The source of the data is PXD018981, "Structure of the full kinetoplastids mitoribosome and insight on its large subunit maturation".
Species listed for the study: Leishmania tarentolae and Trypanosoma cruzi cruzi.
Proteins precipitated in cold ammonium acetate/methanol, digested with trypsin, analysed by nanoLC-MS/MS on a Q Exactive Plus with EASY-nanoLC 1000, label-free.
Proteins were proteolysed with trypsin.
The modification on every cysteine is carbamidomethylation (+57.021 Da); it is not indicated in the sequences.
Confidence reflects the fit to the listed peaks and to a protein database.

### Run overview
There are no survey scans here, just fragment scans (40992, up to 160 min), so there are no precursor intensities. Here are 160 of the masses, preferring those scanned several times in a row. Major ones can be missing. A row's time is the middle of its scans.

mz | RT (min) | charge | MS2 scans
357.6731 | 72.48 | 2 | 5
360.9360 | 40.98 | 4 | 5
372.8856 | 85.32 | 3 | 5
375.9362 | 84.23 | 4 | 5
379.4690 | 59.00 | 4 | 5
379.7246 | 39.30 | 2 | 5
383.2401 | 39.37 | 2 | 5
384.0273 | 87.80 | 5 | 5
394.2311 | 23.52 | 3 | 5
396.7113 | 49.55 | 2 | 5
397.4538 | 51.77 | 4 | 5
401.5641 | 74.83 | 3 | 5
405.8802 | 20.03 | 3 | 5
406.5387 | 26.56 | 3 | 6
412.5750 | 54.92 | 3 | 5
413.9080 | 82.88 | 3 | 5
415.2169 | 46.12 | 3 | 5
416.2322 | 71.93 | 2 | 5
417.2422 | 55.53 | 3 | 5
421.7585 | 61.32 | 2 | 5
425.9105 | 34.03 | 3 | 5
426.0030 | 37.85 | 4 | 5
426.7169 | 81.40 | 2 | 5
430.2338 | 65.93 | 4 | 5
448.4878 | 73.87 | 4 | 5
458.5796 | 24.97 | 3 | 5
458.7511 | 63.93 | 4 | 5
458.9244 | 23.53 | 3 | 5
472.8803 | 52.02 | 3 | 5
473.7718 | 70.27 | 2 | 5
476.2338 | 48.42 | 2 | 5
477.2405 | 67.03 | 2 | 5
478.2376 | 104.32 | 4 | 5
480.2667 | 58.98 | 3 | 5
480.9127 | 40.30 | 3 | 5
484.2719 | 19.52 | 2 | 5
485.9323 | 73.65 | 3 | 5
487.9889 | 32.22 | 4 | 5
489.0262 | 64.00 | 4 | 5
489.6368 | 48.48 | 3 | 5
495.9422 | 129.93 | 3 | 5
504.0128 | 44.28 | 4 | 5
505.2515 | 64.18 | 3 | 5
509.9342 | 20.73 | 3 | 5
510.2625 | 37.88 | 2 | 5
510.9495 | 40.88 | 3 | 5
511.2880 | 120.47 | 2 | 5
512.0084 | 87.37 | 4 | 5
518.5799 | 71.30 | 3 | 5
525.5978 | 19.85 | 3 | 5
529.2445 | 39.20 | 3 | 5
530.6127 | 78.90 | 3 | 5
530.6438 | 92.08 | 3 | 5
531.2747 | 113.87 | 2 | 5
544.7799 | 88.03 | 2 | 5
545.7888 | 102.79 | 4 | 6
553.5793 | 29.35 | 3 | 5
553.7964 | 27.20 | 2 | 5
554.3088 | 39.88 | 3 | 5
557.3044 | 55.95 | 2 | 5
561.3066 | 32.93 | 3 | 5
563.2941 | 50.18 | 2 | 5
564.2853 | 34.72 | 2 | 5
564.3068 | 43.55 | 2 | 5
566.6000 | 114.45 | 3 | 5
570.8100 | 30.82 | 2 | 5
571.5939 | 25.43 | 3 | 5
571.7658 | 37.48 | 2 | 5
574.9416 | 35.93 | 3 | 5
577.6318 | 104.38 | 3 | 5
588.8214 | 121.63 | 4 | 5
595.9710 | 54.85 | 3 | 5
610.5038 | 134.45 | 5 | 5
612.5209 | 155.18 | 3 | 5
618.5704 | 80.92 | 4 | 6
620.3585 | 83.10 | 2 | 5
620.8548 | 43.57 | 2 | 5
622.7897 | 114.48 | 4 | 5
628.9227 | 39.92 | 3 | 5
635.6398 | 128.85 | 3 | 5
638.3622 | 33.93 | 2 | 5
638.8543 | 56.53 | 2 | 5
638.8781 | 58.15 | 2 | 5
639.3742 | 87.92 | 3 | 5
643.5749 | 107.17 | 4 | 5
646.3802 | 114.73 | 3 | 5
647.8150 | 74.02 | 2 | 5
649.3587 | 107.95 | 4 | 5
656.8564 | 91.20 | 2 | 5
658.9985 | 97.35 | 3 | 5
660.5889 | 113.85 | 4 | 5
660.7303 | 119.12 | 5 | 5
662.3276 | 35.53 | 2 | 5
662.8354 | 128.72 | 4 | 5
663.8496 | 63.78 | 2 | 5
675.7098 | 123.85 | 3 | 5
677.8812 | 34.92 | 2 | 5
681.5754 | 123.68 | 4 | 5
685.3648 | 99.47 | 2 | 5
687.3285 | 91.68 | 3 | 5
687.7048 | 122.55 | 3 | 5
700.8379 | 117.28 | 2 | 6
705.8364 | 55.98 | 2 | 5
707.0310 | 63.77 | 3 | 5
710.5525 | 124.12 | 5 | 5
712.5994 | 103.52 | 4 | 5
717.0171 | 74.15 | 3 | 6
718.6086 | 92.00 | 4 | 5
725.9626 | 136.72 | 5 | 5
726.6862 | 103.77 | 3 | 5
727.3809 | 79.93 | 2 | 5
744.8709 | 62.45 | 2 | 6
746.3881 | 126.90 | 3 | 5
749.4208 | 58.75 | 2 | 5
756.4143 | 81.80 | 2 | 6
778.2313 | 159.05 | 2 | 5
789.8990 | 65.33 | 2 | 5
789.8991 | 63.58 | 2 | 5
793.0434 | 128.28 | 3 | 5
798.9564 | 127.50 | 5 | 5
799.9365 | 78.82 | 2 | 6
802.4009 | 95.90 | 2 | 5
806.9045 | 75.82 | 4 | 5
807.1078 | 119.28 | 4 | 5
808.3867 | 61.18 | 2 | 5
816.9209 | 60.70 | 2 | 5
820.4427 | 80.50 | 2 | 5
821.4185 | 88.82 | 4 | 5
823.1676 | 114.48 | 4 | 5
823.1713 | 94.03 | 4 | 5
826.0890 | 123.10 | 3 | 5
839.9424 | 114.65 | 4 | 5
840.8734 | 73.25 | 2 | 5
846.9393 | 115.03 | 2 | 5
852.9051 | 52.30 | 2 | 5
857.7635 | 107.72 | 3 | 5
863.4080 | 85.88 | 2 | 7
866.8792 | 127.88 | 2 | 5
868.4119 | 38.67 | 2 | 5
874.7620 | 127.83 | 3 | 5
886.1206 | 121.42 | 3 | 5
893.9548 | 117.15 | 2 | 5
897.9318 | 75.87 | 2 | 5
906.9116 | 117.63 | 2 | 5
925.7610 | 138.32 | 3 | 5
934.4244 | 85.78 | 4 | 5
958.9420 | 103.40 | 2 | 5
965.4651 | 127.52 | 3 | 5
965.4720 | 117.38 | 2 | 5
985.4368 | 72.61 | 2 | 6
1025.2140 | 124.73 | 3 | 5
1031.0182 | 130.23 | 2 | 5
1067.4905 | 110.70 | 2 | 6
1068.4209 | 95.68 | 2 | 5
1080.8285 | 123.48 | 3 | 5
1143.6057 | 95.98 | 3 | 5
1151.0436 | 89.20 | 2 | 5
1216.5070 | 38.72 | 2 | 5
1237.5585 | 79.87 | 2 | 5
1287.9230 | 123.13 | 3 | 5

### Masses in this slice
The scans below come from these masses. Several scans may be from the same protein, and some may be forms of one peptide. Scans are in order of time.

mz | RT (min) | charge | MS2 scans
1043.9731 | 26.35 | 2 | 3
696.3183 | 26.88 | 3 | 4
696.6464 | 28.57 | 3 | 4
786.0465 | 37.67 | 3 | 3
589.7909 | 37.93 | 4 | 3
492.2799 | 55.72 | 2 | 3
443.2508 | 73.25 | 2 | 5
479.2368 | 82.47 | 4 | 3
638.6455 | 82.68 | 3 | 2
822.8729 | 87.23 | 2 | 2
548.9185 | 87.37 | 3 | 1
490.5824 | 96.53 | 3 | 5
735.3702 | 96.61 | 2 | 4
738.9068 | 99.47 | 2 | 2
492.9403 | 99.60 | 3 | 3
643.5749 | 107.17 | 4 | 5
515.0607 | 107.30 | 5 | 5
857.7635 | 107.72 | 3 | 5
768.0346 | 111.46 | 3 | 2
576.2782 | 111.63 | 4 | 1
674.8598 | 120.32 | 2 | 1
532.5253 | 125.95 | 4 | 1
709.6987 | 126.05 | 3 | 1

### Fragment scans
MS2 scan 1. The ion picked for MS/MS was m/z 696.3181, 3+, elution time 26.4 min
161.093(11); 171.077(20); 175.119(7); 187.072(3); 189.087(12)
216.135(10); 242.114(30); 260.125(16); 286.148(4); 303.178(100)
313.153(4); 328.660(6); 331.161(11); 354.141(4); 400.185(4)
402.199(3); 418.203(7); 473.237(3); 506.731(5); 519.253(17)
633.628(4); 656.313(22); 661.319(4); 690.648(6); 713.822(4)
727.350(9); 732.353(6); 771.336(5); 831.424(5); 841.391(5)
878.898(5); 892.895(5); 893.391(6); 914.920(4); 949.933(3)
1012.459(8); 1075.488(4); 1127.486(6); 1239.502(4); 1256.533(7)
Peptide candidates: {"STAASKDAVEDGNNAHTDQR": 0.99}
Source protein: Uncharacterized protein (LtaPh_0305800, A0A640K7D3)
Identified fragments:
m/z 303.178: y2+
m/z 242.114: b3-H2O+
m/z 656.313: y5+
m/z 171.077: b2-H2O+
m/z 519.253: y4+
m/z 260.125: b3+
m/z 189.087: b2+
m/z 331.161: b4+
m/z 161.093: a2+
m/z 216.135: int(SK)
m/z 727.350: y6+
m/z 1012.459: y9+
m/z 418.203: y3+
m/z 175.119: y1+
m/z 1256.533: y11+
m/z 732.353: b8+
m/z 893.391: b18++ isotope
m/z 1127.486: y10+
m/z 690.648: p-NH3+++
m/z 328.660: y5++
m/z 878.898: y16++
m/z 506.731: y9++
m/z 831.424: b9+
m/z 841.391: y7+
m/z 892.895: b18++
m/z 771.336: y14++
m/z 1239.502: y11-NH3+
m/z 286.148: y2-NH3+
m/z 661.319: b7+
m/z 400.185: b5-H2O+
m/z 1075.488: b11+
m/z 313.153: b4-H2O+
m/z 354.141: int(HTD)
m/z 633.628: y18+++
m/z 713.822: y13++
m/z 402.199: int(ASKD)
m/z 949.933: y18++
m/z 187.072: int(DA)

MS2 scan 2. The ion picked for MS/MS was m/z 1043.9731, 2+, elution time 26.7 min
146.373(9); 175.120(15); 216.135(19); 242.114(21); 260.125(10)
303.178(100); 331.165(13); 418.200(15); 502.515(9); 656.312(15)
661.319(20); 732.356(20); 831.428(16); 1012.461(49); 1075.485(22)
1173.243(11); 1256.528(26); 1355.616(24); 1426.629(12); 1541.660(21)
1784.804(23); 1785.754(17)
The same neutral mass as scan 1, in a different charge state and at about the same time. The peaks in common include that scan's b8+, b9+, b11+, y1+, y2+, y5+, y9+ and y11+.
Peptide candidates: {"STAASKDAVEDGNNAHTDQR": 0.99}
Source protein: Uncharacterized protein (LtaPh_0305800, A0A640K7D3)
Identified fragments:
m/z 303.178: y2+
m/z 1012.461: y9+
m/z 1256.528: y11+
m/z 1355.616: y12+
m/z 1784.804: b18+
m/z 1075.485: b11+
m/z 1541.660: y14+
m/z 242.114: b3-H2O+
m/z 732.356: b8+
m/z 661.319: b7+
m/z 216.135: int(SK)
m/z 831.428: b9+
m/z 418.200: b5+
m/z 175.120: y1+
m/z 656.312: y5+
m/z 331.165: b4+
m/z 1426.629: y13+
m/z 260.125: b3+

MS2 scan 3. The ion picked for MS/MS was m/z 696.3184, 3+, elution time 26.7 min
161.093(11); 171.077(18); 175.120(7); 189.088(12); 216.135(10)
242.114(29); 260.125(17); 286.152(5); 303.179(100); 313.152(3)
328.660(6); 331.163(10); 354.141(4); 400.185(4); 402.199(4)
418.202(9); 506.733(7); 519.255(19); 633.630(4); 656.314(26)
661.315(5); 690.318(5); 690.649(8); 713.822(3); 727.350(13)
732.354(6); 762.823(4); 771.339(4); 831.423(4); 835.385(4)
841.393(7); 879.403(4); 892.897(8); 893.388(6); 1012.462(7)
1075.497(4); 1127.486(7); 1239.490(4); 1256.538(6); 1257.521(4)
The same precursor as scan 1 and at about the same time. The peaks in common include that scan's y7+, y9+, y9++, y10+, y11+, y13++, y14++ and y18+++.
Peptide candidates: {"STAASKDAVEDGNNAHTDQR": 0.99}
Source protein: Uncharacterized protein (LtaPh_0305800, A0A640K7D3)
Identified fragments:
m/z 303.179: y2+
m/z 242.114: b3-H2O+
m/z 656.314: y5+
m/z 519.255: y4+
m/z 171.077: b2-H2O+
m/z 260.125: b3+
m/z 727.350: y6+
m/z 189.088: b2+
m/z 161.093: a2+
m/z 216.135: int(SK)
m/z 331.163: b4+
m/z 418.202: y3+
m/z 690.649: p-NH3+++
m/z 892.897: b18++
m/z 175.120: y1+
m/z 506.733: y9++
m/z 1012.462: y9+
m/z 841.393: y7+
m/z 1127.486: y10+
m/z 732.354: b8+
m/z 1256.538: y11+
m/z 328.660: y5++
m/z 661.315: b7+
m/z 286.152: y2-NH3+
m/z 690.318: p-H2O+++
m/z 831.423: b9+
m/z 1075.497: b11+
m/z 771.339: y14++
m/z 354.141: int(HTD)
m/z 402.199: int(ASKD)
m/z 835.385: b17++
m/z 400.185: b5-H2O+
m/z 633.630: y18+++
m/z 762.823: y14-NH3++
m/z 313.152: b4-H2O+
m/z 713.822: y13++

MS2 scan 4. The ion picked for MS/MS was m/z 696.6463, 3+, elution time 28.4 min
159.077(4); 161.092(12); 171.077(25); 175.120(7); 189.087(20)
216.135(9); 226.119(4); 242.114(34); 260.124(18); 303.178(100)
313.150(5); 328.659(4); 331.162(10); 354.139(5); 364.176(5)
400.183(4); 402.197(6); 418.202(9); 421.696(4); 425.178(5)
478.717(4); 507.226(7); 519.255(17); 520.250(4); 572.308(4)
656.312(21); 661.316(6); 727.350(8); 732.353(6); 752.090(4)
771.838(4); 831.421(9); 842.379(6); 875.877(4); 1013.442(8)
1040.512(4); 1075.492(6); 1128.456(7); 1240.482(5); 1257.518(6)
Against scan 3, this peptide measures about 0.98 Da heavier. The peaks in common include that scan's b11+, y1+, y2+, y3+, y4+, y5+, y5++ and y6+. Shifted by that mass, divided by the ion's charge: scan 3's y7+ to 842.379, y9+ to 1013.442, y9++ to 507.226, y11+ to 1257.518.
Peptide candidates: {"STAASKDAVEDGNN(deam)AHTDQR": 0.98}
Source protein: Uncharacterized protein (LtaPh_0305800, A0A640K7D3)
Identified fragments:
m/z 303.178: y2+
m/z 242.114: b3-H2O+
m/z 171.077: b2-H2O+
m/z 656.312: y5+
m/z 189.087: b2+
m/z 260.124: b3+
m/z 519.255: y4+
m/z 161.092: a2+
m/z 331.162: b4+
m/z 418.202: y3+
m/z 831.421: b9+
m/z 216.135: int(SK)
m/z 1013.442: y9+
m/z 727.350: y6+
m/z 175.120: y1+
m/z 507.226: y9++
m/z 732.353: b8+
m/z 842.379: y7+
m/z 1075.492: b11+
m/z 661.316: b7+
m/z 402.197: int(ASKD)
m/z 1257.518: y11+
m/z 1240.482: y11-NH3+
m/z 313.150: b4-H2O+
m/z 364.176: y6++
m/z 354.139: int(HTD)
m/z 425.178: int(N(deam)AHT)
m/z 159.077: int(AS)
m/z 400.183: b5-H2O+
m/z 421.696: y7++
m/z 328.659: y5++
m/z 478.717: y8++

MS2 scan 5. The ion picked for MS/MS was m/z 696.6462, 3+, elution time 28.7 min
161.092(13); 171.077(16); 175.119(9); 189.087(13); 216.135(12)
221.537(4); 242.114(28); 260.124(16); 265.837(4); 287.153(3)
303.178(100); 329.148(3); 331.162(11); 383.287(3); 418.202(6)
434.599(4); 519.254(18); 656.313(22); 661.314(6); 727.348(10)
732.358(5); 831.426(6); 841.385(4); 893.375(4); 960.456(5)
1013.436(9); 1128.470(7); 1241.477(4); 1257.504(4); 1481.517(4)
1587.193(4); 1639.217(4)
Same precursor as scan 4 and at about the same time. A modification may sit on another residue here, which would move the fragments between the two sites. Shared peaks include scan 4's y1+, y2+, y3+, y4+, y5+, y6+, y9+ and y11+.
Peptide candidates: {"STAASKDAVEDGN(deam)NAHTDQR": 0.90, "STAASKDAVEDGNN(deam)AHTDQR": 0.10}
Same sequence; the site is what is uncertain.
Source protein: Uncharacterized protein (LtaPh_0305800, A0A640K7D3)
Identified fragments under the best match:
m/z 303.178: y2+
m/z 242.114: b3-H2O+
m/z 656.313: y5+
m/z 519.254: y4+
m/z 260.124: b3+
m/z 171.077: b2-H2O+
m/z 189.087: b2+
m/z 161.092: a2+
m/z 216.135: int(SK)
m/z 331.162: b4+
m/z 727.348: y6+
m/z 1013.436: y9+
m/z 175.119: y1+
m/z 1128.470: y10+
m/z 661.314: b7+
m/z 418.202: y3+
m/z 831.426: b9+
m/z 960.456: b10+
m/z 732.358: b8+
m/z 893.375: b18++
m/z 841.385: y7+
m/z 1257.504: y11+

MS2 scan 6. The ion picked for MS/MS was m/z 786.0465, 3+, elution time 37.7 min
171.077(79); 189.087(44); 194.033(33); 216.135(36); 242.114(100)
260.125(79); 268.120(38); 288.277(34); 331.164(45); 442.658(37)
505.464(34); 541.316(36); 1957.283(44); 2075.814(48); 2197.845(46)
Compared with scan 3, this peptide measures about 269.18 Da heavier. The peaks in common include scan 3's b2+, b3+ and b4+.
Peptide candidates: {"STAASKDAVEDGNNAHTDQRLR": 0.60}
Source protein: Uncharacterized protein (LtaPh_0305800, A0A640K7D3), if the peptide is right
Identified fragments:
m/z 242.114: b3-H2O+
m/z 260.125: b3+
m/z 171.077: b2-H2O+
m/z 331.164: b4+
m/z 189.087: b2+
m/z 216.135: int(SK)

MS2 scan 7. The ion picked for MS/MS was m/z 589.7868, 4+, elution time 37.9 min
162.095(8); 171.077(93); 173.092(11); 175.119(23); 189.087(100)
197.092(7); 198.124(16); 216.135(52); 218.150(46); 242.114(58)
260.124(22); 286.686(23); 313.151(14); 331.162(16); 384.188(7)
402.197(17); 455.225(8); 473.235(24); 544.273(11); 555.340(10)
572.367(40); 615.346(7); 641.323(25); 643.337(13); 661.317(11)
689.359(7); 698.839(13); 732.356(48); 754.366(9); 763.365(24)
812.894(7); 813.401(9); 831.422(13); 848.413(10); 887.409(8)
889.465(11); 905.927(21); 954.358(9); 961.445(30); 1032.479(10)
Compared with scan 3, the neutral mass is about 269.18 Da heavier. The peaks in common include that scan's b2+, b3+, b4+, b7+, b8+, b9+ and y1+. Shifted by that mass, divided by the ion's charge: that scan's y2+ to 572.367 (y4+ here), y9++ to 641.323 (y11++ here), y13++ to 848.413 (y15++ here), y14++ to 905.927 (y16++ here).
Peptide candidates: {"STAASKDAVEDGNNAHTDQRLR": 0.99}
Source protein: Uncharacterized protein (LtaPh_0305800, A0A640K7D3)
Identified fragments:
m/z 189.087: b2+
m/z 171.077: b2-H2O+
m/z 242.114: b3-H2O+
m/z 216.135: int(SK)
m/z 732.356: b8+
m/z 572.367: y4+
m/z 641.323: y11++
m/z 763.365: y13++
m/z 175.119: y1+
m/z 286.686: y4++
m/z 260.124: b3+
m/z 905.927: y16++
m/z 402.197: int(ASKD)
m/z 331.162: b4+
m/z 198.124: int(SK-H2O)
m/z 313.151: b4-H2O+
m/z 831.422: b9+
m/z 698.839: y12++
m/z 173.092: int(TA)
m/z 661.317: b7+
m/z 555.340: y4-NH3+
m/z 848.413: y15++
m/z 813.401: y14++ isotope
m/z 812.894: y14++

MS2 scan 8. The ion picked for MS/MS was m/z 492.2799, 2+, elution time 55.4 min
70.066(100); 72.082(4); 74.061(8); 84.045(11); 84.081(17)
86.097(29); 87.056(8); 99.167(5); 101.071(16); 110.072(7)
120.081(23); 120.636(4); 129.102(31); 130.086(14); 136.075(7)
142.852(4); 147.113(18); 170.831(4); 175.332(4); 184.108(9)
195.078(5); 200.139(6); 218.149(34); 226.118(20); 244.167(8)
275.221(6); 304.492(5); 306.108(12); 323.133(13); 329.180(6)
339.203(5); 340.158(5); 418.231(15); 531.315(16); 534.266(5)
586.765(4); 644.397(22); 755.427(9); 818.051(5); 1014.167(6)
Peptide candidates: {"NPQLLAEAK": 0.99}
Source protein: Uncharacterized protein (LtaPh_0305800, A0A640K7D3)
Identified fragments:
m/z 70.066: immonium P
m/z 218.149: y2+
m/z 129.102: y1-H2O+
m/z 86.097: immonium L/I
m/z 644.397: y6+
m/z 226.118: int(PQ)
m/z 147.113: y1+
m/z 84.081: immonium K-NH3
m/z 531.315: y5+
m/z 101.071: immonium Q
m/z 418.231: y4+
m/z 130.086: y1-NH3+
m/z 323.133: b3-NH3+
m/z 84.045: immonium E-H2O
m/z 184.108: a2+
m/z 755.427: y7-NH3+
m/z 87.056: a1+
m/z 329.180: y3-H2O+
m/z 200.139: y2-H2O+
m/z 340.158: b3+
m/z 195.078: b2-NH3+
m/z 339.203: int(PQL)

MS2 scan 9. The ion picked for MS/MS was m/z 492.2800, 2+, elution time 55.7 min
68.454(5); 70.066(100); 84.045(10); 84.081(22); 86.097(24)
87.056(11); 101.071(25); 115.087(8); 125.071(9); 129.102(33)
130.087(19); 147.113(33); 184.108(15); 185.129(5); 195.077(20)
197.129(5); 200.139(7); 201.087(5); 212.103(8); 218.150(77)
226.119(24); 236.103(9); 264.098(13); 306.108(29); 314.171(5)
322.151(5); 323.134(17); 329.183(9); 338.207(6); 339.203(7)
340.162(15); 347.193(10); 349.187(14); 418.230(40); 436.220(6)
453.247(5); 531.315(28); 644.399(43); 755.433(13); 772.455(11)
Same precursor as scan 8 and at about the same time. Shared peaks include that scan's b3+, y1+, y2+, y4+, y5+ and y6+.
Peptide candidates: {"NPQLLAEAK": 0.99}
Source protein: Uncharacterized protein (LtaPh_0305800, A0A640K7D3)
Identified fragments:
m/z 70.066: immonium P
m/z 218.150: y2+
m/z 644.399: y6+
m/z 418.230: y4+
m/z 147.113: y1+
m/z 129.102: y1-H2O+
m/z 531.315: y5+
m/z 101.071: immonium Q
m/z 86.097: immonium L/I
m/z 226.119: int(PQ)
m/z 84.081: immonium K-NH3
m/z 195.077: b2-NH3+
m/z 130.087: y1-NH3+
m/z 323.134: b3-NH3+
m/z 184.108: a2+
m/z 340.162: b3+
m/z 755.433: y7-NH3+
m/z 772.455: y7+
m/z 87.056: a1+
m/z 347.193: y3+
m/z 84.045: immonium E-H2O
m/z 329.183: y3-H2O+
m/z 212.103: b2+
m/z 339.203: int(PQL)
m/z 200.139: y2-H2O+
m/z 436.220: b4-NH3+
m/z 322.151: b3-H2O+
m/z 453.247: b4+
m/z 314.171: int(LAE)
m/z 185.129: int(LA)
m/z 201.087: int(AE)

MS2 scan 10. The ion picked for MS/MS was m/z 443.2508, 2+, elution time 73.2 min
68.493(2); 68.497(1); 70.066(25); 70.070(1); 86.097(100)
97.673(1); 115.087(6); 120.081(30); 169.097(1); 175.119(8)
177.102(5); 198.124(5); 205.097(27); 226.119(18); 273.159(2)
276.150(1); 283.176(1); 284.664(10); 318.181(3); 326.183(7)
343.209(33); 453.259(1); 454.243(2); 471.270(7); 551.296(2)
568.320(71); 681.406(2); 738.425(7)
Peptide candidates: {"FGLPQPAR": 0.99}
Source protein: Uncharacterized protein (LtaPh_0305800, A0A640K7D3)
Identified fragments:
m/z 86.097: immonium L/I
m/z 568.320: y5+
m/z 343.209: y3+
m/z 120.081: immonium F
m/z 205.097: b2+
m/z 70.066: immonium P
m/z 226.119: int(PQ)
m/z 284.664: y5++
m/z 175.119: y1+
m/z 738.425: y7+
m/z 471.270: y4+
m/z 326.183: y3-NH3+
m/z 198.124: int(PQ-CO)
m/z 177.102: a2+
m/z 318.181: b3+
m/z 454.243: y4-NH3+
m/z 551.296: y5-NH3+
m/z 681.406: y6+
m/z 169.097: int(PA)
m/z 453.259: y4-H2O+
m/z 276.150: y5-NH3++

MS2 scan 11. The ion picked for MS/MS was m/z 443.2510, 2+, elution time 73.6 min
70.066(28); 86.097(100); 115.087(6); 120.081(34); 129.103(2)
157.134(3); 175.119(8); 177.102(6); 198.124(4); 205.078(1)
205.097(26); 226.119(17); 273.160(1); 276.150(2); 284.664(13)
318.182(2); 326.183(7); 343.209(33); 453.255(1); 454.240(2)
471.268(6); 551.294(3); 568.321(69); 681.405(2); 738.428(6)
The same precursor as scan 10 and at about the same time. Recurring here: that scan's b3+, y1+, y3+, y4+, y5+, y5++, y6+ and y7+.
Peptide candidates: {"FGLPQPAR": 0.99}
Source protein: Uncharacterized protein (LtaPh_0305800, A0A640K7D3)
Identified fragments:
m/z 86.097: immonium L/I
m/z 568.321: y5+
m/z 120.081: immonium F
m/z 343.209: y3+
m/z 70.066: immonium P
m/z 205.097: b2+
m/z 226.119: int(PQ)
m/z 284.664: y5++
m/z 175.119: y1+
m/z 326.183: y3-NH3+
m/z 177.102: a2+
m/z 738.428: y7+
m/z 471.268: y4+
m/z 198.124: int(PQ-CO)
m/z 551.294: y5-NH3+
m/z 318.182: b3+
m/z 454.240: y4-NH3+
m/z 681.405: y6+
m/z 276.150: y5-NH3++
m/z 453.255: y4-H2O+

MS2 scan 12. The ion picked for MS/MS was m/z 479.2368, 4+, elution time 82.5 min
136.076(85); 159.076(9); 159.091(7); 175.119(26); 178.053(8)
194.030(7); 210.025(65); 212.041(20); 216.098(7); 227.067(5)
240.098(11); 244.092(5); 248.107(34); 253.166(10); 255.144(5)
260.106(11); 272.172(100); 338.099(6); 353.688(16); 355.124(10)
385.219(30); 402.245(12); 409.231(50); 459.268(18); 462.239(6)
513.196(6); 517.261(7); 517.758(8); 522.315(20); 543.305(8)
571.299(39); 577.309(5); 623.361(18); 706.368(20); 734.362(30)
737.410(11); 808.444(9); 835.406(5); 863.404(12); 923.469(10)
Peptide candidates: {"LRDWYEQDANTLHPR": 0.99}
Source protein: Uncharacterized protein (LtaPh_0305800, A0A640K7D3)
Identified fragments:
m/z 272.172: y2+
m/z 136.076: immonium Y
m/z 409.231: y3+
m/z 571.299: b4+
m/z 734.362: b5+
m/z 385.219: b3+
m/z 175.119: y1+
m/z 522.315: y4+
m/z 706.368: a5+
m/z 623.361: y5+
m/z 863.404: b6+
m/z 737.410: y6+
m/z 923.469: y8+
m/z 253.166: b2-NH3+
m/z 808.444: y7+
m/z 517.758: y9-NH3++
m/z 543.305: a4+
m/z 159.091: immonium W
m/z 216.098: int(NT)
m/z 517.261: y9-H2O++
m/z 462.239: y8++
m/z 244.092: int(QD)
m/z 255.144: y2-NH3+
m/z 835.406: a6+

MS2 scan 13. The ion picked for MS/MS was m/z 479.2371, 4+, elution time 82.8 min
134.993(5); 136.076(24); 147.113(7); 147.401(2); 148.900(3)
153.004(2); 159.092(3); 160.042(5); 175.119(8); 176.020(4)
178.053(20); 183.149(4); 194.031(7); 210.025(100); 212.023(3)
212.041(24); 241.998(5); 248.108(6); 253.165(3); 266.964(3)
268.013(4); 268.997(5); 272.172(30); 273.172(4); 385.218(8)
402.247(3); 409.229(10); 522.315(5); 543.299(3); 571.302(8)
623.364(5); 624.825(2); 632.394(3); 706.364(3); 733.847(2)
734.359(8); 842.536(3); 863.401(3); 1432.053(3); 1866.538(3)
The same precursor as scan 12 and at about the same time. Shared peaks include scan 12's b4+, b5+, b6+, y1+, y2+, y3+, y4+ and y5+.
Peptide candidates: {"LRDWYEQDANTLHPR": 0.99}
Source protein: Uncharacterized protein (LtaPh_0305800, A0A640K7D3)
Identified fragments:
m/z 272.172: y2+
m/z 136.076: immonium Y
m/z 409.229: y3+
m/z 571.302: b4+
m/z 175.119: y1+
m/z 385.218: b3+
m/z 734.359: b5+
m/z 623.364: y5+
m/z 522.315: y4+
m/z 706.364: a5+
m/z 863.401: b6+
m/z 253.165: b2-NH3+
m/z 159.092: immonium W

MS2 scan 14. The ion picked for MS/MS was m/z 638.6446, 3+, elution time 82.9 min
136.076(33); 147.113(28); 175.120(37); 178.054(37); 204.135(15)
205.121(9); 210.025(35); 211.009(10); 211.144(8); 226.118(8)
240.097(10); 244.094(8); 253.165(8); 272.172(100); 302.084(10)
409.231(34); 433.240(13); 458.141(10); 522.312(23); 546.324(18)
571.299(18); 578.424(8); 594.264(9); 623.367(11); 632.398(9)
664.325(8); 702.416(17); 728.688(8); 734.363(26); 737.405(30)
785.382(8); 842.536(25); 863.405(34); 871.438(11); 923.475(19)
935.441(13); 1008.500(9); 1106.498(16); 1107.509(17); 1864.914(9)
The same neutral mass as scan 12, at another charge and at about the same time. Recurring here: that scan's b6+, y1+, y2+, y3+, y4+, y5+, y6+ and y8+.
Peptide candidates: {"LRDWYEQDANTLHPR": 0.99}
Source protein: Uncharacterized protein (LtaPh_0305800, A0A640K7D3)
Identified fragments:
m/z 272.172: y2+
m/z 175.120: y1+
m/z 863.405: b6+
m/z 409.231: y3+
m/z 136.076: immonium Y
m/z 737.405: y6+
m/z 734.363: b5+
m/z 522.312: y4+
m/z 923.475: y8+
m/z 571.299: b4+
m/z 1107.509: b8+ isotope
m/z 1106.498: b8+
m/z 623.367: y5+
m/z 205.121: y3++
m/z 244.094: int(QD)
m/z 253.165: b2-NH3+

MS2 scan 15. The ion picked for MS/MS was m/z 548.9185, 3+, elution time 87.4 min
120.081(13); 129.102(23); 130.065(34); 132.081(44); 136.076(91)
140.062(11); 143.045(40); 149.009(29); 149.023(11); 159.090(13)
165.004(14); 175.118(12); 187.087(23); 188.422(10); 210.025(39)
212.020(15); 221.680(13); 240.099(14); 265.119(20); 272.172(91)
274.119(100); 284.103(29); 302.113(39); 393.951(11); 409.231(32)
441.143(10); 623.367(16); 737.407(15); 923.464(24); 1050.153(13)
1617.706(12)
Against scan 14, this peptide measures about 269.18 Da lighter. Shared peaks include scan 14's y1+, y2+, y3+, y5+, y6+ and y8+. Moved by the same mass: that scan's b4+ to 302.113 (b2+ here).
Peptide candidates: {"DWYEQDANTLHPR": 0.99}
Source protein: Uncharacterized protein (LtaPh_0305800, A0A640K7D3)
Identified fragments:
m/z 274.119: a2+
m/z 136.076: immonium Y
m/z 272.172: y2+
m/z 302.113: b2+
m/z 409.231: y3+
m/z 284.103: b2-H2O+
m/z 923.464: y8+
m/z 623.367: y5+
m/z 737.407: y6+
m/z 159.090: immonium W
m/z 175.118: y1+

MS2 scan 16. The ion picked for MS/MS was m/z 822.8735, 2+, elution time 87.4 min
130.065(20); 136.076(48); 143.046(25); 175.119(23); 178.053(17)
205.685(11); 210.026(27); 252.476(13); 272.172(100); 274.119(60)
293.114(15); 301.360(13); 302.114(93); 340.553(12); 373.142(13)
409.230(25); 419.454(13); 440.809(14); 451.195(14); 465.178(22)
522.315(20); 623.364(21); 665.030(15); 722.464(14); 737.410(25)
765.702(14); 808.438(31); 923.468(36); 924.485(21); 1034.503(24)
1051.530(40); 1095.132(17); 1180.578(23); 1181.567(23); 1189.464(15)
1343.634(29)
Same neutral mass as scan 15, at another charge and at about the same time. Recurring here: that scan's b2+, y1+, y2+, y3+, y5+, y6+ and y8+.
Peptide candidates: {"DWYEQDANTLHPR": 0.99}
Source protein: Uncharacterized protein (LtaPh_0305800, A0A640K7D3)
Identified fragments:
m/z 272.172: y2+
m/z 302.114: b2+
m/z 274.119: a2+
m/z 136.076: immonium Y
m/z 1051.530: y9+
m/z 923.468: y8+
m/z 808.438: y7+
m/z 1343.634: y11+
m/z 409.230: y3+
m/z 737.410: y6+
m/z 1034.503: y9-NH3+
m/z 175.119: y1+
m/z 1180.578: y10+
m/z 465.178: b3+
m/z 623.364: y5+
m/z 522.315: y4+
m/z 293.114: int(YE)

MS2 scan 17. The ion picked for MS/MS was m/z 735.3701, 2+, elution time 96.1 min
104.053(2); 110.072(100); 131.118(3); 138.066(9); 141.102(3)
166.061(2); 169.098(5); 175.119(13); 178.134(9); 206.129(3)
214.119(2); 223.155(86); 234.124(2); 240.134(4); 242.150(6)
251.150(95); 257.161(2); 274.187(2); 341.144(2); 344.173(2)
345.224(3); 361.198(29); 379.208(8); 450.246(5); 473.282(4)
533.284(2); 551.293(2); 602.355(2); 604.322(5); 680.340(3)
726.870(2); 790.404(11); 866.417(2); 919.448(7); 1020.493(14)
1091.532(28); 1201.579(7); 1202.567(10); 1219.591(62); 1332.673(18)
Peptide candidates: {"HLQATEWMQAVR": 0.99}
Source protein: Uncharacterized protein (LtaPh_0305800, A0A640K7D3)
Identified fragments:
m/z 110.072: immonium H
m/z 251.150: b2+
m/z 223.155: a2+
m/z 1219.591: y10+
m/z 361.198: b3-H2O+
m/z 1091.532: y9+
m/z 1332.673: y11+
m/z 1020.493: y8+
m/z 175.119: y1+
m/z 790.404: y6+
m/z 1202.567: y10-NH3+
m/z 379.208: b3+
m/z 1201.579: y10-H2O+
m/z 919.448: y7+
m/z 242.150: int(LQ)
m/z 450.246: b4+
m/z 604.322: y5+
m/z 473.282: y4+
m/z 345.224: y3+
m/z 680.340: b6+
m/z 104.053: immonium M
m/z 551.293: b5+
m/z 257.161: y2-NH3+
m/z 533.284: b5-H2O+
m/z 866.417: b7+
m/z 274.187: y2+

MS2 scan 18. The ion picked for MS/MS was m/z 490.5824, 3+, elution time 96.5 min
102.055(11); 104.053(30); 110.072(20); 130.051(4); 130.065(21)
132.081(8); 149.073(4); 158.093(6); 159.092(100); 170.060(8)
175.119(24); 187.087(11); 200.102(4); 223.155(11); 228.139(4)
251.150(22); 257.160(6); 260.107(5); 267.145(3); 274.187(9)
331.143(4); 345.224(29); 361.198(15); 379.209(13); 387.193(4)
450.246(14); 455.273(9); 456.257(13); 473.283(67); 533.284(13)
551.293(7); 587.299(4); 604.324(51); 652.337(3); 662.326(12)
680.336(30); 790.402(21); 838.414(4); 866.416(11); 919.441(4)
The same neutral mass as scan 17, at another charge and at about the same time. The peaks in common include scan 17's b7+, y1+, y2+, y3+, y4+, y5+, y6+ and y7+.
Peptide candidates: {"HLQATEWMQAVR": 0.99}
Source protein: Uncharacterized protein (LtaPh_0305800, A0A640K7D3)
Identified fragments:
m/z 159.092: immonium W
m/z 473.283: y4+
m/z 604.324: y5+
m/z 680.336: b6+
m/z 104.053: immonium M
m/z 345.224: y3+
m/z 175.119: y1+
m/z 251.150: b2+
m/z 790.402: y6+
m/z 110.072: immonium H
m/z 361.198: b3-H2O+
m/z 450.246: b4+
m/z 533.284: b5-H2O+
m/z 379.209: b3+
m/z 456.257: y4-NH3+
m/z 662.326: b6-H2O+
m/z 102.055: immonium E
m/z 223.155: a2+
m/z 866.416: b7+
m/z 455.273: y4-H2O+
m/z 274.187: y2+
m/z 551.293: b5+
m/z 257.160: y2-NH3+
m/z 158.093: y1-NH3+
m/z 260.107: int(MQ)
m/z 331.143: int(MQA)
m/z 919.441: y7+
m/z 200.102: int(QA)
m/z 587.299: y5-NH3+
m/z 387.193: y6-NH3++
m/z 267.145: b5-H2O++
m/z 652.337: a6+

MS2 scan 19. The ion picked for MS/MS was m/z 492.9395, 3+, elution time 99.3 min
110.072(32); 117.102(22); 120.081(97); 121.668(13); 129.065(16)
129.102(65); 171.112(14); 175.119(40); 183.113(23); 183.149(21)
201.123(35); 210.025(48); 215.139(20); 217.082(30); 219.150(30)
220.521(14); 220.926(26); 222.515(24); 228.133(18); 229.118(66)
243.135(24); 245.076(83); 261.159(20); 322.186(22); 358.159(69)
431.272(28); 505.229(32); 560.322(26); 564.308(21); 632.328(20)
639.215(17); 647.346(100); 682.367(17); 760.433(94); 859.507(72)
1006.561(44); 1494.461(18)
Peptide candidates: {"IDELFVLSEQRK": 0.99}
Source protein: Uncharacterized protein (LtaPh_0305800, A0A640K7D3)
Identified fragments:
m/z 647.346: y5+
m/z 120.081: immonium F
m/z 760.433: y6+
m/z 245.076: int(DE)
m/z 859.507: y7+
m/z 358.159: b3+
m/z 229.118: b2+
m/z 129.102: y1-H2O+
m/z 1006.561: y8+
m/z 201.123: a2+
m/z 505.229: int(DELF)
m/z 217.082: int(SE)
m/z 431.272: y3+
m/z 560.322: y4+
m/z 243.135: int(EL)
m/z 261.159: int(LF)
m/z 215.139: int(EL-CO)
m/z 682.367: y11++

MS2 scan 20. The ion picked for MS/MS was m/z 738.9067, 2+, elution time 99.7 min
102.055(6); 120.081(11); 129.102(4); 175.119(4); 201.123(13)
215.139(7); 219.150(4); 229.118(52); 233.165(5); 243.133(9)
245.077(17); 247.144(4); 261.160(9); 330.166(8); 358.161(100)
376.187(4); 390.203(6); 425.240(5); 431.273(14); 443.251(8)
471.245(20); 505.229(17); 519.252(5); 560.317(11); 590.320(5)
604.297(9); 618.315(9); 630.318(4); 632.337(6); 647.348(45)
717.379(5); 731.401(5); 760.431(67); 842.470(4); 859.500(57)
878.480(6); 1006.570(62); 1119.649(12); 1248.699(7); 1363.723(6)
Same neutral mass as scan 19, at another charge and at about the same time. The peaks in common include scan 19's b2+, b3+, y3+, y4+, y5+, y6+, y7+ and y8+.
Peptide candidates: {"IDELFVLSEQRK": 0.99}
Source protein: Uncharacterized protein (LtaPh_0305800, A0A640K7D3)
Identified fragments:
m/z 358.161: b3+
m/z 760.431: y6+
m/z 1006.570: y8+
m/z 859.500: y7+
m/z 229.118: b2+
m/z 647.348: y5+
m/z 471.245: b4+
m/z 505.229: int(DELF)
m/z 245.077: int(DE)
m/z 431.273: y3+
m/z 201.123: a2+
m/z 1119.649: y9+
m/z 120.081: immonium F
m/z 560.317: y4+
m/z 261.160: int(LF)
m/z 618.315: b5+
m/z 243.133: int(EL)
m/z 443.251: a4+
m/z 330.166: a3+
m/z 215.139: int(EL-CO)
m/z 1248.699: y10+
m/z 1363.723: y11+
m/z 102.055: immonium E
m/z 390.203: int(ELF)
m/z 590.320: a5+
m/z 717.379: b6+
m/z 233.165: int(LF-CO)
m/z 247.144: int(FV)
m/z 219.150: int(FV-CO)
m/z 630.318: y5-NH3+
m/z 129.102: y1-H2O+
m/z 842.470: y7-NH3+

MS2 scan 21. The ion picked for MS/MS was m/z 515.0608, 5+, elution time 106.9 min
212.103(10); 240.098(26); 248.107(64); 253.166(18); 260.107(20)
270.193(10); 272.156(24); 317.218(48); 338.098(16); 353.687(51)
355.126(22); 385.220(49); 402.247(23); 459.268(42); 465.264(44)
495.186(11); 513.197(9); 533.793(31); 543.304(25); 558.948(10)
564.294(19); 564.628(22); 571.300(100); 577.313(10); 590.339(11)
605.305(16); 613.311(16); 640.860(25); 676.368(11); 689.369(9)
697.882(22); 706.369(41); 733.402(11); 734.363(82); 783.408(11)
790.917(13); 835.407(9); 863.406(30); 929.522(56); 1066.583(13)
Relative to scan 13, this peptide measures about 657.35 Da heavier. Shared peaks include that scan's b3+, b4+, b5+ and b6+. Shifted by that mass: scan 13's y2+ to 929.522 (y8+ here), y3+ to 1066.583 (y9+ here).
Peptide candidates: {"LRDWYEQDANTLHPRPFDGLK": 0.99}
Source protein: Uncharacterized protein (LtaPh_0305800, A0A640K7D3)
Identified fragments:
m/z 571.300: b4+
m/z 734.363: b5+
m/z 929.522: y8+
m/z 385.220: b3+
m/z 317.218: y3+
m/z 465.264: y8++
m/z 706.369: a5+
m/z 533.793: y9++
m/z 863.406: b6+
m/z 640.860: y11++
m/z 543.304: a4+
m/z 697.882: y12++
m/z 253.166: b2-NH3+
m/z 613.311: y16+++
m/z 790.917: y14++
m/z 1066.583: y9+
m/z 676.368: y6+
m/z 733.402: y13++
m/z 590.339: y10++
m/z 270.193: b2+
m/z 835.407: a6+
m/z 689.369: y12-NH3++

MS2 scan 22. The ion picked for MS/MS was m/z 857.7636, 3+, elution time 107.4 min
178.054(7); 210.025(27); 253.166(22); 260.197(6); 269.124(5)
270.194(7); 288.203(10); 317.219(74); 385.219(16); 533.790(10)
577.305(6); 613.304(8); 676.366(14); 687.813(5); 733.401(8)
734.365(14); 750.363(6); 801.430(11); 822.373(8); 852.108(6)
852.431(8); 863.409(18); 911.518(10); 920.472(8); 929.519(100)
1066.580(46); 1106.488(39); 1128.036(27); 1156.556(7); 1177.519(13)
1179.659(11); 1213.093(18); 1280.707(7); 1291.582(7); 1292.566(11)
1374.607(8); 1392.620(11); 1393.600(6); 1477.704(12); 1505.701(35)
Same neutral mass as scan 21, at another charge and at about the same time. Recurring here: scan 21's b5+, b6+, y3+, y6+, y8+, y9+, y9++ and y13++.
Peptide candidates: {"LRDWYEQDANTLHPRPFDGLK": 0.99}
Source protein: Uncharacterized protein (LtaPh_0305800, A0A640K7D3)
Identified fragments:
m/z 929.519: y8+
m/z 317.219: y3+
m/z 1066.580: y9+
m/z 1106.488: b8+
m/z 1505.701: b12+
m/z 1128.036: b18++
m/z 253.166: b2-NH3+
m/z 1213.093: b20++
m/z 863.409: b6+
m/z 385.219: b3+
m/z 676.366: y6+
m/z 734.365: b5+
m/z 1177.519: b9+
m/z 1477.704: a12+
m/z 1392.620: b11+
m/z 1179.659: y10+
m/z 533.790: y9++
m/z 911.518: y8-H2O+
m/z 733.401: y13++
m/z 1374.607: b11-H2O+
m/z 1291.582: b10+
m/z 270.194: b2+
m/z 1156.556: b19++
m/z 1280.707: y11+
m/z 260.197: y2+
m/z 687.813: b11-H2O++

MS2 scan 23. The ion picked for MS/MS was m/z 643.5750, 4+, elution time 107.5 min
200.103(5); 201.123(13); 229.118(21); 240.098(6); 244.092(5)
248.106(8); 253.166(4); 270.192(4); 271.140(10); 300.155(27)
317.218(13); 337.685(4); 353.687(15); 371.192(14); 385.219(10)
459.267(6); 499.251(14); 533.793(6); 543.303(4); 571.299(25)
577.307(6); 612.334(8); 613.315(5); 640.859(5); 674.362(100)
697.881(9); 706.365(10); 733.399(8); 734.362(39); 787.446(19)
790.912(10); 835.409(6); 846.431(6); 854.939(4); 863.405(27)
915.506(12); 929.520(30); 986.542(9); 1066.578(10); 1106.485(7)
Same neutral mass as scan 22, at another charge and at about the same time. Recurring here: scan 22's b5+, b6+, b8+, y3+, y8+, y9+, y9++ and y13++.
Peptide candidates: {"LRDWYEQDANTLHPRPFDGLK": 0.99}
Source protein: Uncharacterized protein (LtaPh_0305800, A0A640K7D3)
Identified fragments:
m/z 734.362: b5+
m/z 929.520: y8+
m/z 863.405: b6+
m/z 571.299: b4+
m/z 317.218: y3+
m/z 790.912: y14++
m/z 1066.578: y9+
m/z 706.365: a5+
m/z 385.219: b3+
m/z 697.881: y12++
m/z 733.399: y13++
m/z 1106.485: b8+
m/z 835.409: a6+
m/z 846.431: y15-NH3++
m/z 533.793: y9++
m/z 613.315: y16+++
m/z 640.859: y11++
m/z 244.092: int(QD)
m/z 543.303: a4+
m/z 854.939: y15++
m/z 253.166: b2-NH3+
m/z 270.192: b2+

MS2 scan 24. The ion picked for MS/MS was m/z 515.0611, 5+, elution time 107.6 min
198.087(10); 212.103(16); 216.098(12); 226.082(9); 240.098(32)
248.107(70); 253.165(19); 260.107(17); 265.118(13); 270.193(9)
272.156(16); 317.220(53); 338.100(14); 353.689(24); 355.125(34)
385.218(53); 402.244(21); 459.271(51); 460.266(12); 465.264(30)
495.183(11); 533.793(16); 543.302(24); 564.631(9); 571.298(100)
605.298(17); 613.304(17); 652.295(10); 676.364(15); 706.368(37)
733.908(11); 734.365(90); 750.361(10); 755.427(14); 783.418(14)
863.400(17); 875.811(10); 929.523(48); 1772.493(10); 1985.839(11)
Same neutral mass as scan 22, at another charge and at about the same time. The peaks in common include that scan's b2+, b3+, b5+, b6+, y3+, y6+, y8+ and y9++.
Peptide candidates: {"LRDWYEQDANTLHPRPFDGLK": 0.90}
Source protein: Uncharacterized protein (LtaPh_0305800, A0A640K7D3)
Identified fragments:
m/z 571.298: b4+
m/z 734.365: b5+
m/z 317.220: y3+
m/z 385.218: b3+
m/z 929.523: y8+
m/z 706.368: a5+
m/z 465.264: y8++
m/z 543.302: a4+
m/z 253.165: b2-NH3+
m/z 863.400: b6+
m/z 613.304: y16+++
m/z 533.793: y9++
m/z 676.364: y6+
m/z 216.098: int(NT)
m/z 198.087: int(NT-H2O)
m/z 270.193: b2+

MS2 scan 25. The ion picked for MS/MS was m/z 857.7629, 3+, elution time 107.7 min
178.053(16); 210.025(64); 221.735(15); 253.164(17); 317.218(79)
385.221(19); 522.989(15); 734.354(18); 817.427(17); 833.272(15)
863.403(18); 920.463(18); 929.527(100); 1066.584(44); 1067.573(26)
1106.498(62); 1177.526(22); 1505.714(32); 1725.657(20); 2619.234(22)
The same neutral mass as scan 21, at another charge. The peaks in common include that scan's b3+, b5+, b6+, y3+, y8+ and y9+.
Peptide candidates: {"LRDWYEQDANTLHPRPFDGLK": 0.90}
Source protein: Uncharacterized protein (LtaPh_0305800, A0A640K7D3)
Identified fragments:
m/z 929.527: y8+
m/z 317.218: y3+
m/z 1106.498: b8+
m/z 1066.584: y9+
m/z 1505.714: b12+
m/z 1177.526: b9+
m/z 385.221: b3+
m/z 734.354: b5+
m/z 863.403: b6+
m/z 253.164: b2-NH3+

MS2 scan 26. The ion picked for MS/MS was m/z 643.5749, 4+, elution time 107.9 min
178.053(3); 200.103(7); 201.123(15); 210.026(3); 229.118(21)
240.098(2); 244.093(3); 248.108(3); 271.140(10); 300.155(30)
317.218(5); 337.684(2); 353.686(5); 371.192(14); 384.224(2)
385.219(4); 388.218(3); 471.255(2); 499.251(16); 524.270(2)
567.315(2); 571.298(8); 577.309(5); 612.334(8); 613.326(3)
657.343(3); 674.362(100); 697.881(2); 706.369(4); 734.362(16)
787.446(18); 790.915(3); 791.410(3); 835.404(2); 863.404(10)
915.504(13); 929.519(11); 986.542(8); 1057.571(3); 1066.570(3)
Same precursor as scan 23 and at about the same time. Shared peaks include that scan's b4+, b5+, b6+, y3+, y8+, y9+, y12++ and y14++.
Peptide candidates: {"LRDWYEQDANTLHPRPFDGLK": 0.90}
Source protein: Uncharacterized protein (LtaPh_0305800, A0A640K7D3)
Identified fragments:
m/z 734.362: b5+
m/z 929.519: y8+
m/z 863.404: b6+
m/z 571.298: b4+
m/z 317.218: y3+
m/z 385.219: b3+
m/z 706.369: a5+
m/z 1066.570: y9+
m/z 791.410: y14++ isotope
m/z 790.915: y14++
m/z 697.881: y12++
m/z 835.404: a6+

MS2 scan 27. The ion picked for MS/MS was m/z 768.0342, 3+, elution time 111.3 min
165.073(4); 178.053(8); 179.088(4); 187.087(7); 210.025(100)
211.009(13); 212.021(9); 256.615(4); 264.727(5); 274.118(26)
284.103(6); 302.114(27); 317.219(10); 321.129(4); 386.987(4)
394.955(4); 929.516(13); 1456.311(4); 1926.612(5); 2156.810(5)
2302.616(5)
Compared with scan 21, this peptide measures about 269.19 Da lighter. The peaks in common include that scan's y3+ and y8+. Shifted by that mass: that scan's b4+ to 302.114 (b2+ here).
Peptide candidates: {"DWYEQDANTLHPRPFDGLK": 0.60}
Source protein: Uncharacterized protein (LtaPh_0305800, A0A640K7D3), if the peptide is right
Identified fragments:
m/z 302.114: b2+
m/z 274.118: a2+
m/z 929.516: y8+
m/z 317.219: y3+
m/z 284.103: b2-H2O+

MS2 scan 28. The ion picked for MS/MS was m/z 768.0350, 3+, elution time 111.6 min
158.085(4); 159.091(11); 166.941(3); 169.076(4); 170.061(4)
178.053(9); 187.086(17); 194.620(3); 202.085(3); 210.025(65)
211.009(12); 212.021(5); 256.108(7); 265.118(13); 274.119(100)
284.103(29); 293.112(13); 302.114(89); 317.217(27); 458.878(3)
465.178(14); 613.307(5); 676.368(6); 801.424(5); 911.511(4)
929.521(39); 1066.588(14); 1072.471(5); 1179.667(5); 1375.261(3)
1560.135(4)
Relative to scan 25, the neutral mass is about 269.18 Da lighter. The peaks in common include that scan's y3+, y8+ and y9+. Moved by the same mass: that scan's b5+ to 465.178 (b3+ here).
Peptide candidates: {"DWYEQDANTLHPRPFDGLK": 0.90}
Source protein: Uncharacterized protein (LtaPh_0305800, A0A640K7D3)
Identified fragments:
m/z 274.119: a2+
m/z 302.114: b2+
m/z 929.521: y8+
m/z 284.103: b2-H2O+
m/z 317.217: y3+
m/z 1066.588: y9+
m/z 465.178: b3+
m/z 293.112: int(YE)
m/z 265.118: int(YE-CO)
m/z 159.091: immonium W
m/z 676.368: y6+
m/z 613.307: int(PRPFD)
m/z 1179.667: y10+
m/z 911.511: y8-H2O+

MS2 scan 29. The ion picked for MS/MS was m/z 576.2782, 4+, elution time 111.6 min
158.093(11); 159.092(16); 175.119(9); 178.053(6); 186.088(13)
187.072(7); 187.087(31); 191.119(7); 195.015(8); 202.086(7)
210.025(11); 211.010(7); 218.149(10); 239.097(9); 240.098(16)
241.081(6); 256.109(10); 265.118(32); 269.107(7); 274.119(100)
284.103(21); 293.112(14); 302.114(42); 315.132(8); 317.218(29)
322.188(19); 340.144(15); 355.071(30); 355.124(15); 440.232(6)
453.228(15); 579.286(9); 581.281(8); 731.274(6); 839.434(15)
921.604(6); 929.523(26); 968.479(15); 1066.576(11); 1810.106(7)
The same neutral mass as scan 28, in a different charge state and at about the same time. Shared peaks include that scan's b2+, y3+, y8+ and y9+.
Peptide candidates: {"DWYEQDANTLHPRPFDGLK": 0.60}
Source protein: Uncharacterized protein (LtaPh_0305800, A0A640K7D3), if the peptide is right
Identified fragments:
m/z 274.119: a2+
m/z 302.114: b2+
m/z 317.218: y3+
m/z 929.523: y8+
m/z 284.103: b2-H2O+
m/z 159.092: immonium W
m/z 1066.576: y9+
m/z 315.132: int(QDA)

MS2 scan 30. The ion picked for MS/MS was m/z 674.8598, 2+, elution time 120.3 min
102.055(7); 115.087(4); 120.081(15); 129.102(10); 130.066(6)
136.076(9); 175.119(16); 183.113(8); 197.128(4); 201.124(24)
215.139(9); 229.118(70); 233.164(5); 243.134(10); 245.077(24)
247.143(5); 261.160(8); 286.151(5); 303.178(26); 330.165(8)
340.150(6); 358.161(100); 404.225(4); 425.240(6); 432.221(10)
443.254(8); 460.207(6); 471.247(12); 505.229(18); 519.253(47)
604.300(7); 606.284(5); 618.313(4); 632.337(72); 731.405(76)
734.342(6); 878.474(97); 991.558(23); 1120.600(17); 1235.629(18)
Compared with scan 19, the neutral mass is about 128.09 Da lighter. The peaks in common include scan 19's b2+ and b3+. Moved by the same mass: scan 19's y3+ to 303.178 (y2+ here), y4+ to 432.221 (y3+ here), y5+ to 519.253 (y4+ here), y6+ to 632.337 (y5+ here), y7+ to 731.405 (y6+ here).
Peptide candidates: {"IDELFVLSEQR": 0.99}
Source protein: Uncharacterized protein (LtaPh_0305800, A0A640K7D3)
Identified fragments:
m/z 358.161: b3+
m/z 878.474: y7+
m/z 731.405: y6+
m/z 632.337: y5+
m/z 229.118: b2+
m/z 519.253: y4+
m/z 303.178: y2+
m/z 201.124: a2+
m/z 245.077: int(DE)
m/z 991.558: y8+
m/z 505.229: int(DELF)
m/z 1235.629: y10+
m/z 1120.600: y9+
m/z 175.119: y1+
m/z 120.081: immonium F
m/z 471.247: b4+
m/z 432.221: y3+
m/z 243.134: int(EL)
m/z 215.139: int(EL-CO)
m/z 261.160: int(LF)
m/z 330.165: a3+
m/z 443.254: a4+
m/z 102.055: immonium E
m/z 340.150: b3-H2O+
m/z 286.151: y2-NH3+
m/z 247.143: int(FV)
m/z 233.164: int(LF-CO)
m/z 618.313: b5+

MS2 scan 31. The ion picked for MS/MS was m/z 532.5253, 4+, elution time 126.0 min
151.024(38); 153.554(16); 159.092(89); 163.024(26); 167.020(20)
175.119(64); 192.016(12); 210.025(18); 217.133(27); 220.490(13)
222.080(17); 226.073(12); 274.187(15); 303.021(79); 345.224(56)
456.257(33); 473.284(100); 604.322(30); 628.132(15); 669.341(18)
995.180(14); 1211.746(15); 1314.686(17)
Compared with scan 17, this peptide measures about 657.35 Da heavier. Shared peaks include that scan's y1+, y2+, y3+, y4+ and y5+.
Peptide candidates: {"PFDGLKHLQATEWMQAVR": 0.90}
Source protein: Uncharacterized protein (LtaPh_0305800, A0A640K7D3)
Identified fragments:
m/z 473.284: y4+
m/z 159.092: immonium W
m/z 175.119: y1+
m/z 345.224: y3+
m/z 456.257: y4-NH3+
m/z 604.322: y5+
m/z 217.133: a2+
m/z 669.341: b12++
m/z 274.187: y2+

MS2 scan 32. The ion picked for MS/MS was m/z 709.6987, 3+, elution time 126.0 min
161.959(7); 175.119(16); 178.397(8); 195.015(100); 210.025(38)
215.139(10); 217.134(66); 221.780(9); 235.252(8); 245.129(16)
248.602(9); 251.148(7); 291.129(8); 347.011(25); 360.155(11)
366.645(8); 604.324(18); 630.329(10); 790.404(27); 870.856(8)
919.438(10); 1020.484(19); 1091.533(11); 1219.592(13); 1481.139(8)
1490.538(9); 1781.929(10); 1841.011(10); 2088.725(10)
Compared with scan 17, this peptide measures about 657.35 Da heavier. Recurring here: scan 17's y1+, y5+, y6+, y7+, y8+, y9+ and y10+.
Peptide candidates: {"PFDGLKHLQATEWMQAVR": 0.99}
Source protein: Uncharacterized protein (LtaPh_0305800, A0A640K7D3)
Identified fragments:
m/z 217.134: a2+
m/z 790.404: y6+
m/z 1020.484: y8+
m/z 604.324: y5+
m/z 175.119: y1+
m/z 245.129: b2+
m/z 1219.592: y10+
m/z 1091.533: y9+
m/z 360.155: b3+
m/z 919.438: y7+

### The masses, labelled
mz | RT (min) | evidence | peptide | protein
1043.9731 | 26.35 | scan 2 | STAASKDAVEDGNNAHTDQR | Uncharacterized protein (A0A640K7D3)
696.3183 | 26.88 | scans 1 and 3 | STAASKDAVEDGNNAHTDQR | Uncharacterized protein (A0A640K7D3)
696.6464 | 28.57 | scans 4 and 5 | STAASKDAVEDGNN(deam)AHTDQR | Uncharacterized protein (A0A640K7D3)
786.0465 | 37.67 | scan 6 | STAASKDAVEDGNNAHTDQRLR (uncertain) | Uncharacterized protein (A0A640K7D3), if the peptide is right
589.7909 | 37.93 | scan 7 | STAASKDAVEDGNNAHTDQRLR | Uncharacterized protein (A0A640K7D3)
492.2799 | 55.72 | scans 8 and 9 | NPQLLAEAK | Uncharacterized protein (A0A640K7D3)
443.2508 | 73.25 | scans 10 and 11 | FGLPQPAR | Uncharacterized protein (A0A640K7D3)
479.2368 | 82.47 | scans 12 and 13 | LRDWYEQDANTLHPR | Uncharacterized protein (A0A640K7D3)
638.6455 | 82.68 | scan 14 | LRDWYEQDANTLHPR | Uncharacterized protein (A0A640K7D3)
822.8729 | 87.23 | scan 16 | DWYEQDANTLHPR | Uncharacterized protein (A0A640K7D3)
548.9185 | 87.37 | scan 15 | DWYEQDANTLHPR | Uncharacterized protein (A0A640K7D3)
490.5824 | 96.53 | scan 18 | HLQATEWMQAVR | Uncharacterized protein (A0A640K7D3)
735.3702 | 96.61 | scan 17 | HLQATEWMQAVR | Uncharacterized protein (A0A640K7D3)
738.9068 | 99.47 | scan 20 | IDELFVLSEQRK | Uncharacterized protein (A0A640K7D3)
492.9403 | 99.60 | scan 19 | IDELFVLSEQRK | Uncharacterized protein (A0A640K7D3)
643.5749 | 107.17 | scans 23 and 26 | LRDWYEQDANTLHPRPFDGLK | Uncharacterized protein (A0A640K7D3)
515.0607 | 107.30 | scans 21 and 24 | LRDWYEQDANTLHPRPFDGLK | Uncharacterized protein (A0A640K7D3)
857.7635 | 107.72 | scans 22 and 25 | LRDWYEQDANTLHPRPFDGLK | Uncharacterized protein (A0A640K7D3)
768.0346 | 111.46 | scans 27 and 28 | DWYEQDANTLHPRPFDGLK | Uncharacterized protein (A0A640K7D3)
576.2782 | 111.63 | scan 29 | DWYEQDANTLHPRPFDGLK (uncertain) | Uncharacterized protein (A0A640K7D3), if the peptide is right
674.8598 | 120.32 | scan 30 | IDELFVLSEQR | Uncharacterized protein (A0A640K7D3)
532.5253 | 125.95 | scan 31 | PFDGLKHLQATEWMQAVR | Uncharacterized protein (A0A640K7D3)
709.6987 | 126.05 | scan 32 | PFDGLKHLQATEWMQAVR | Uncharacterized protein (A0A640K7D3)

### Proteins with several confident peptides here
- Scans 1, 2, 3, 4, 5, 7, 8, 9, 10, 11, 12, 13, 14, 15, 16, 17, 18, 19, 20, 21, 22, 23, 24, 25, 26, 28, 30, 31 and 32: 12 peptides of Uncharacterized protein (LtaPh_0305800, A0A640K7D3). These scans cover residues 203-252, 256-277 and 323-334 of its 388 residues. Scans 6, 27 and 29 may belong here too.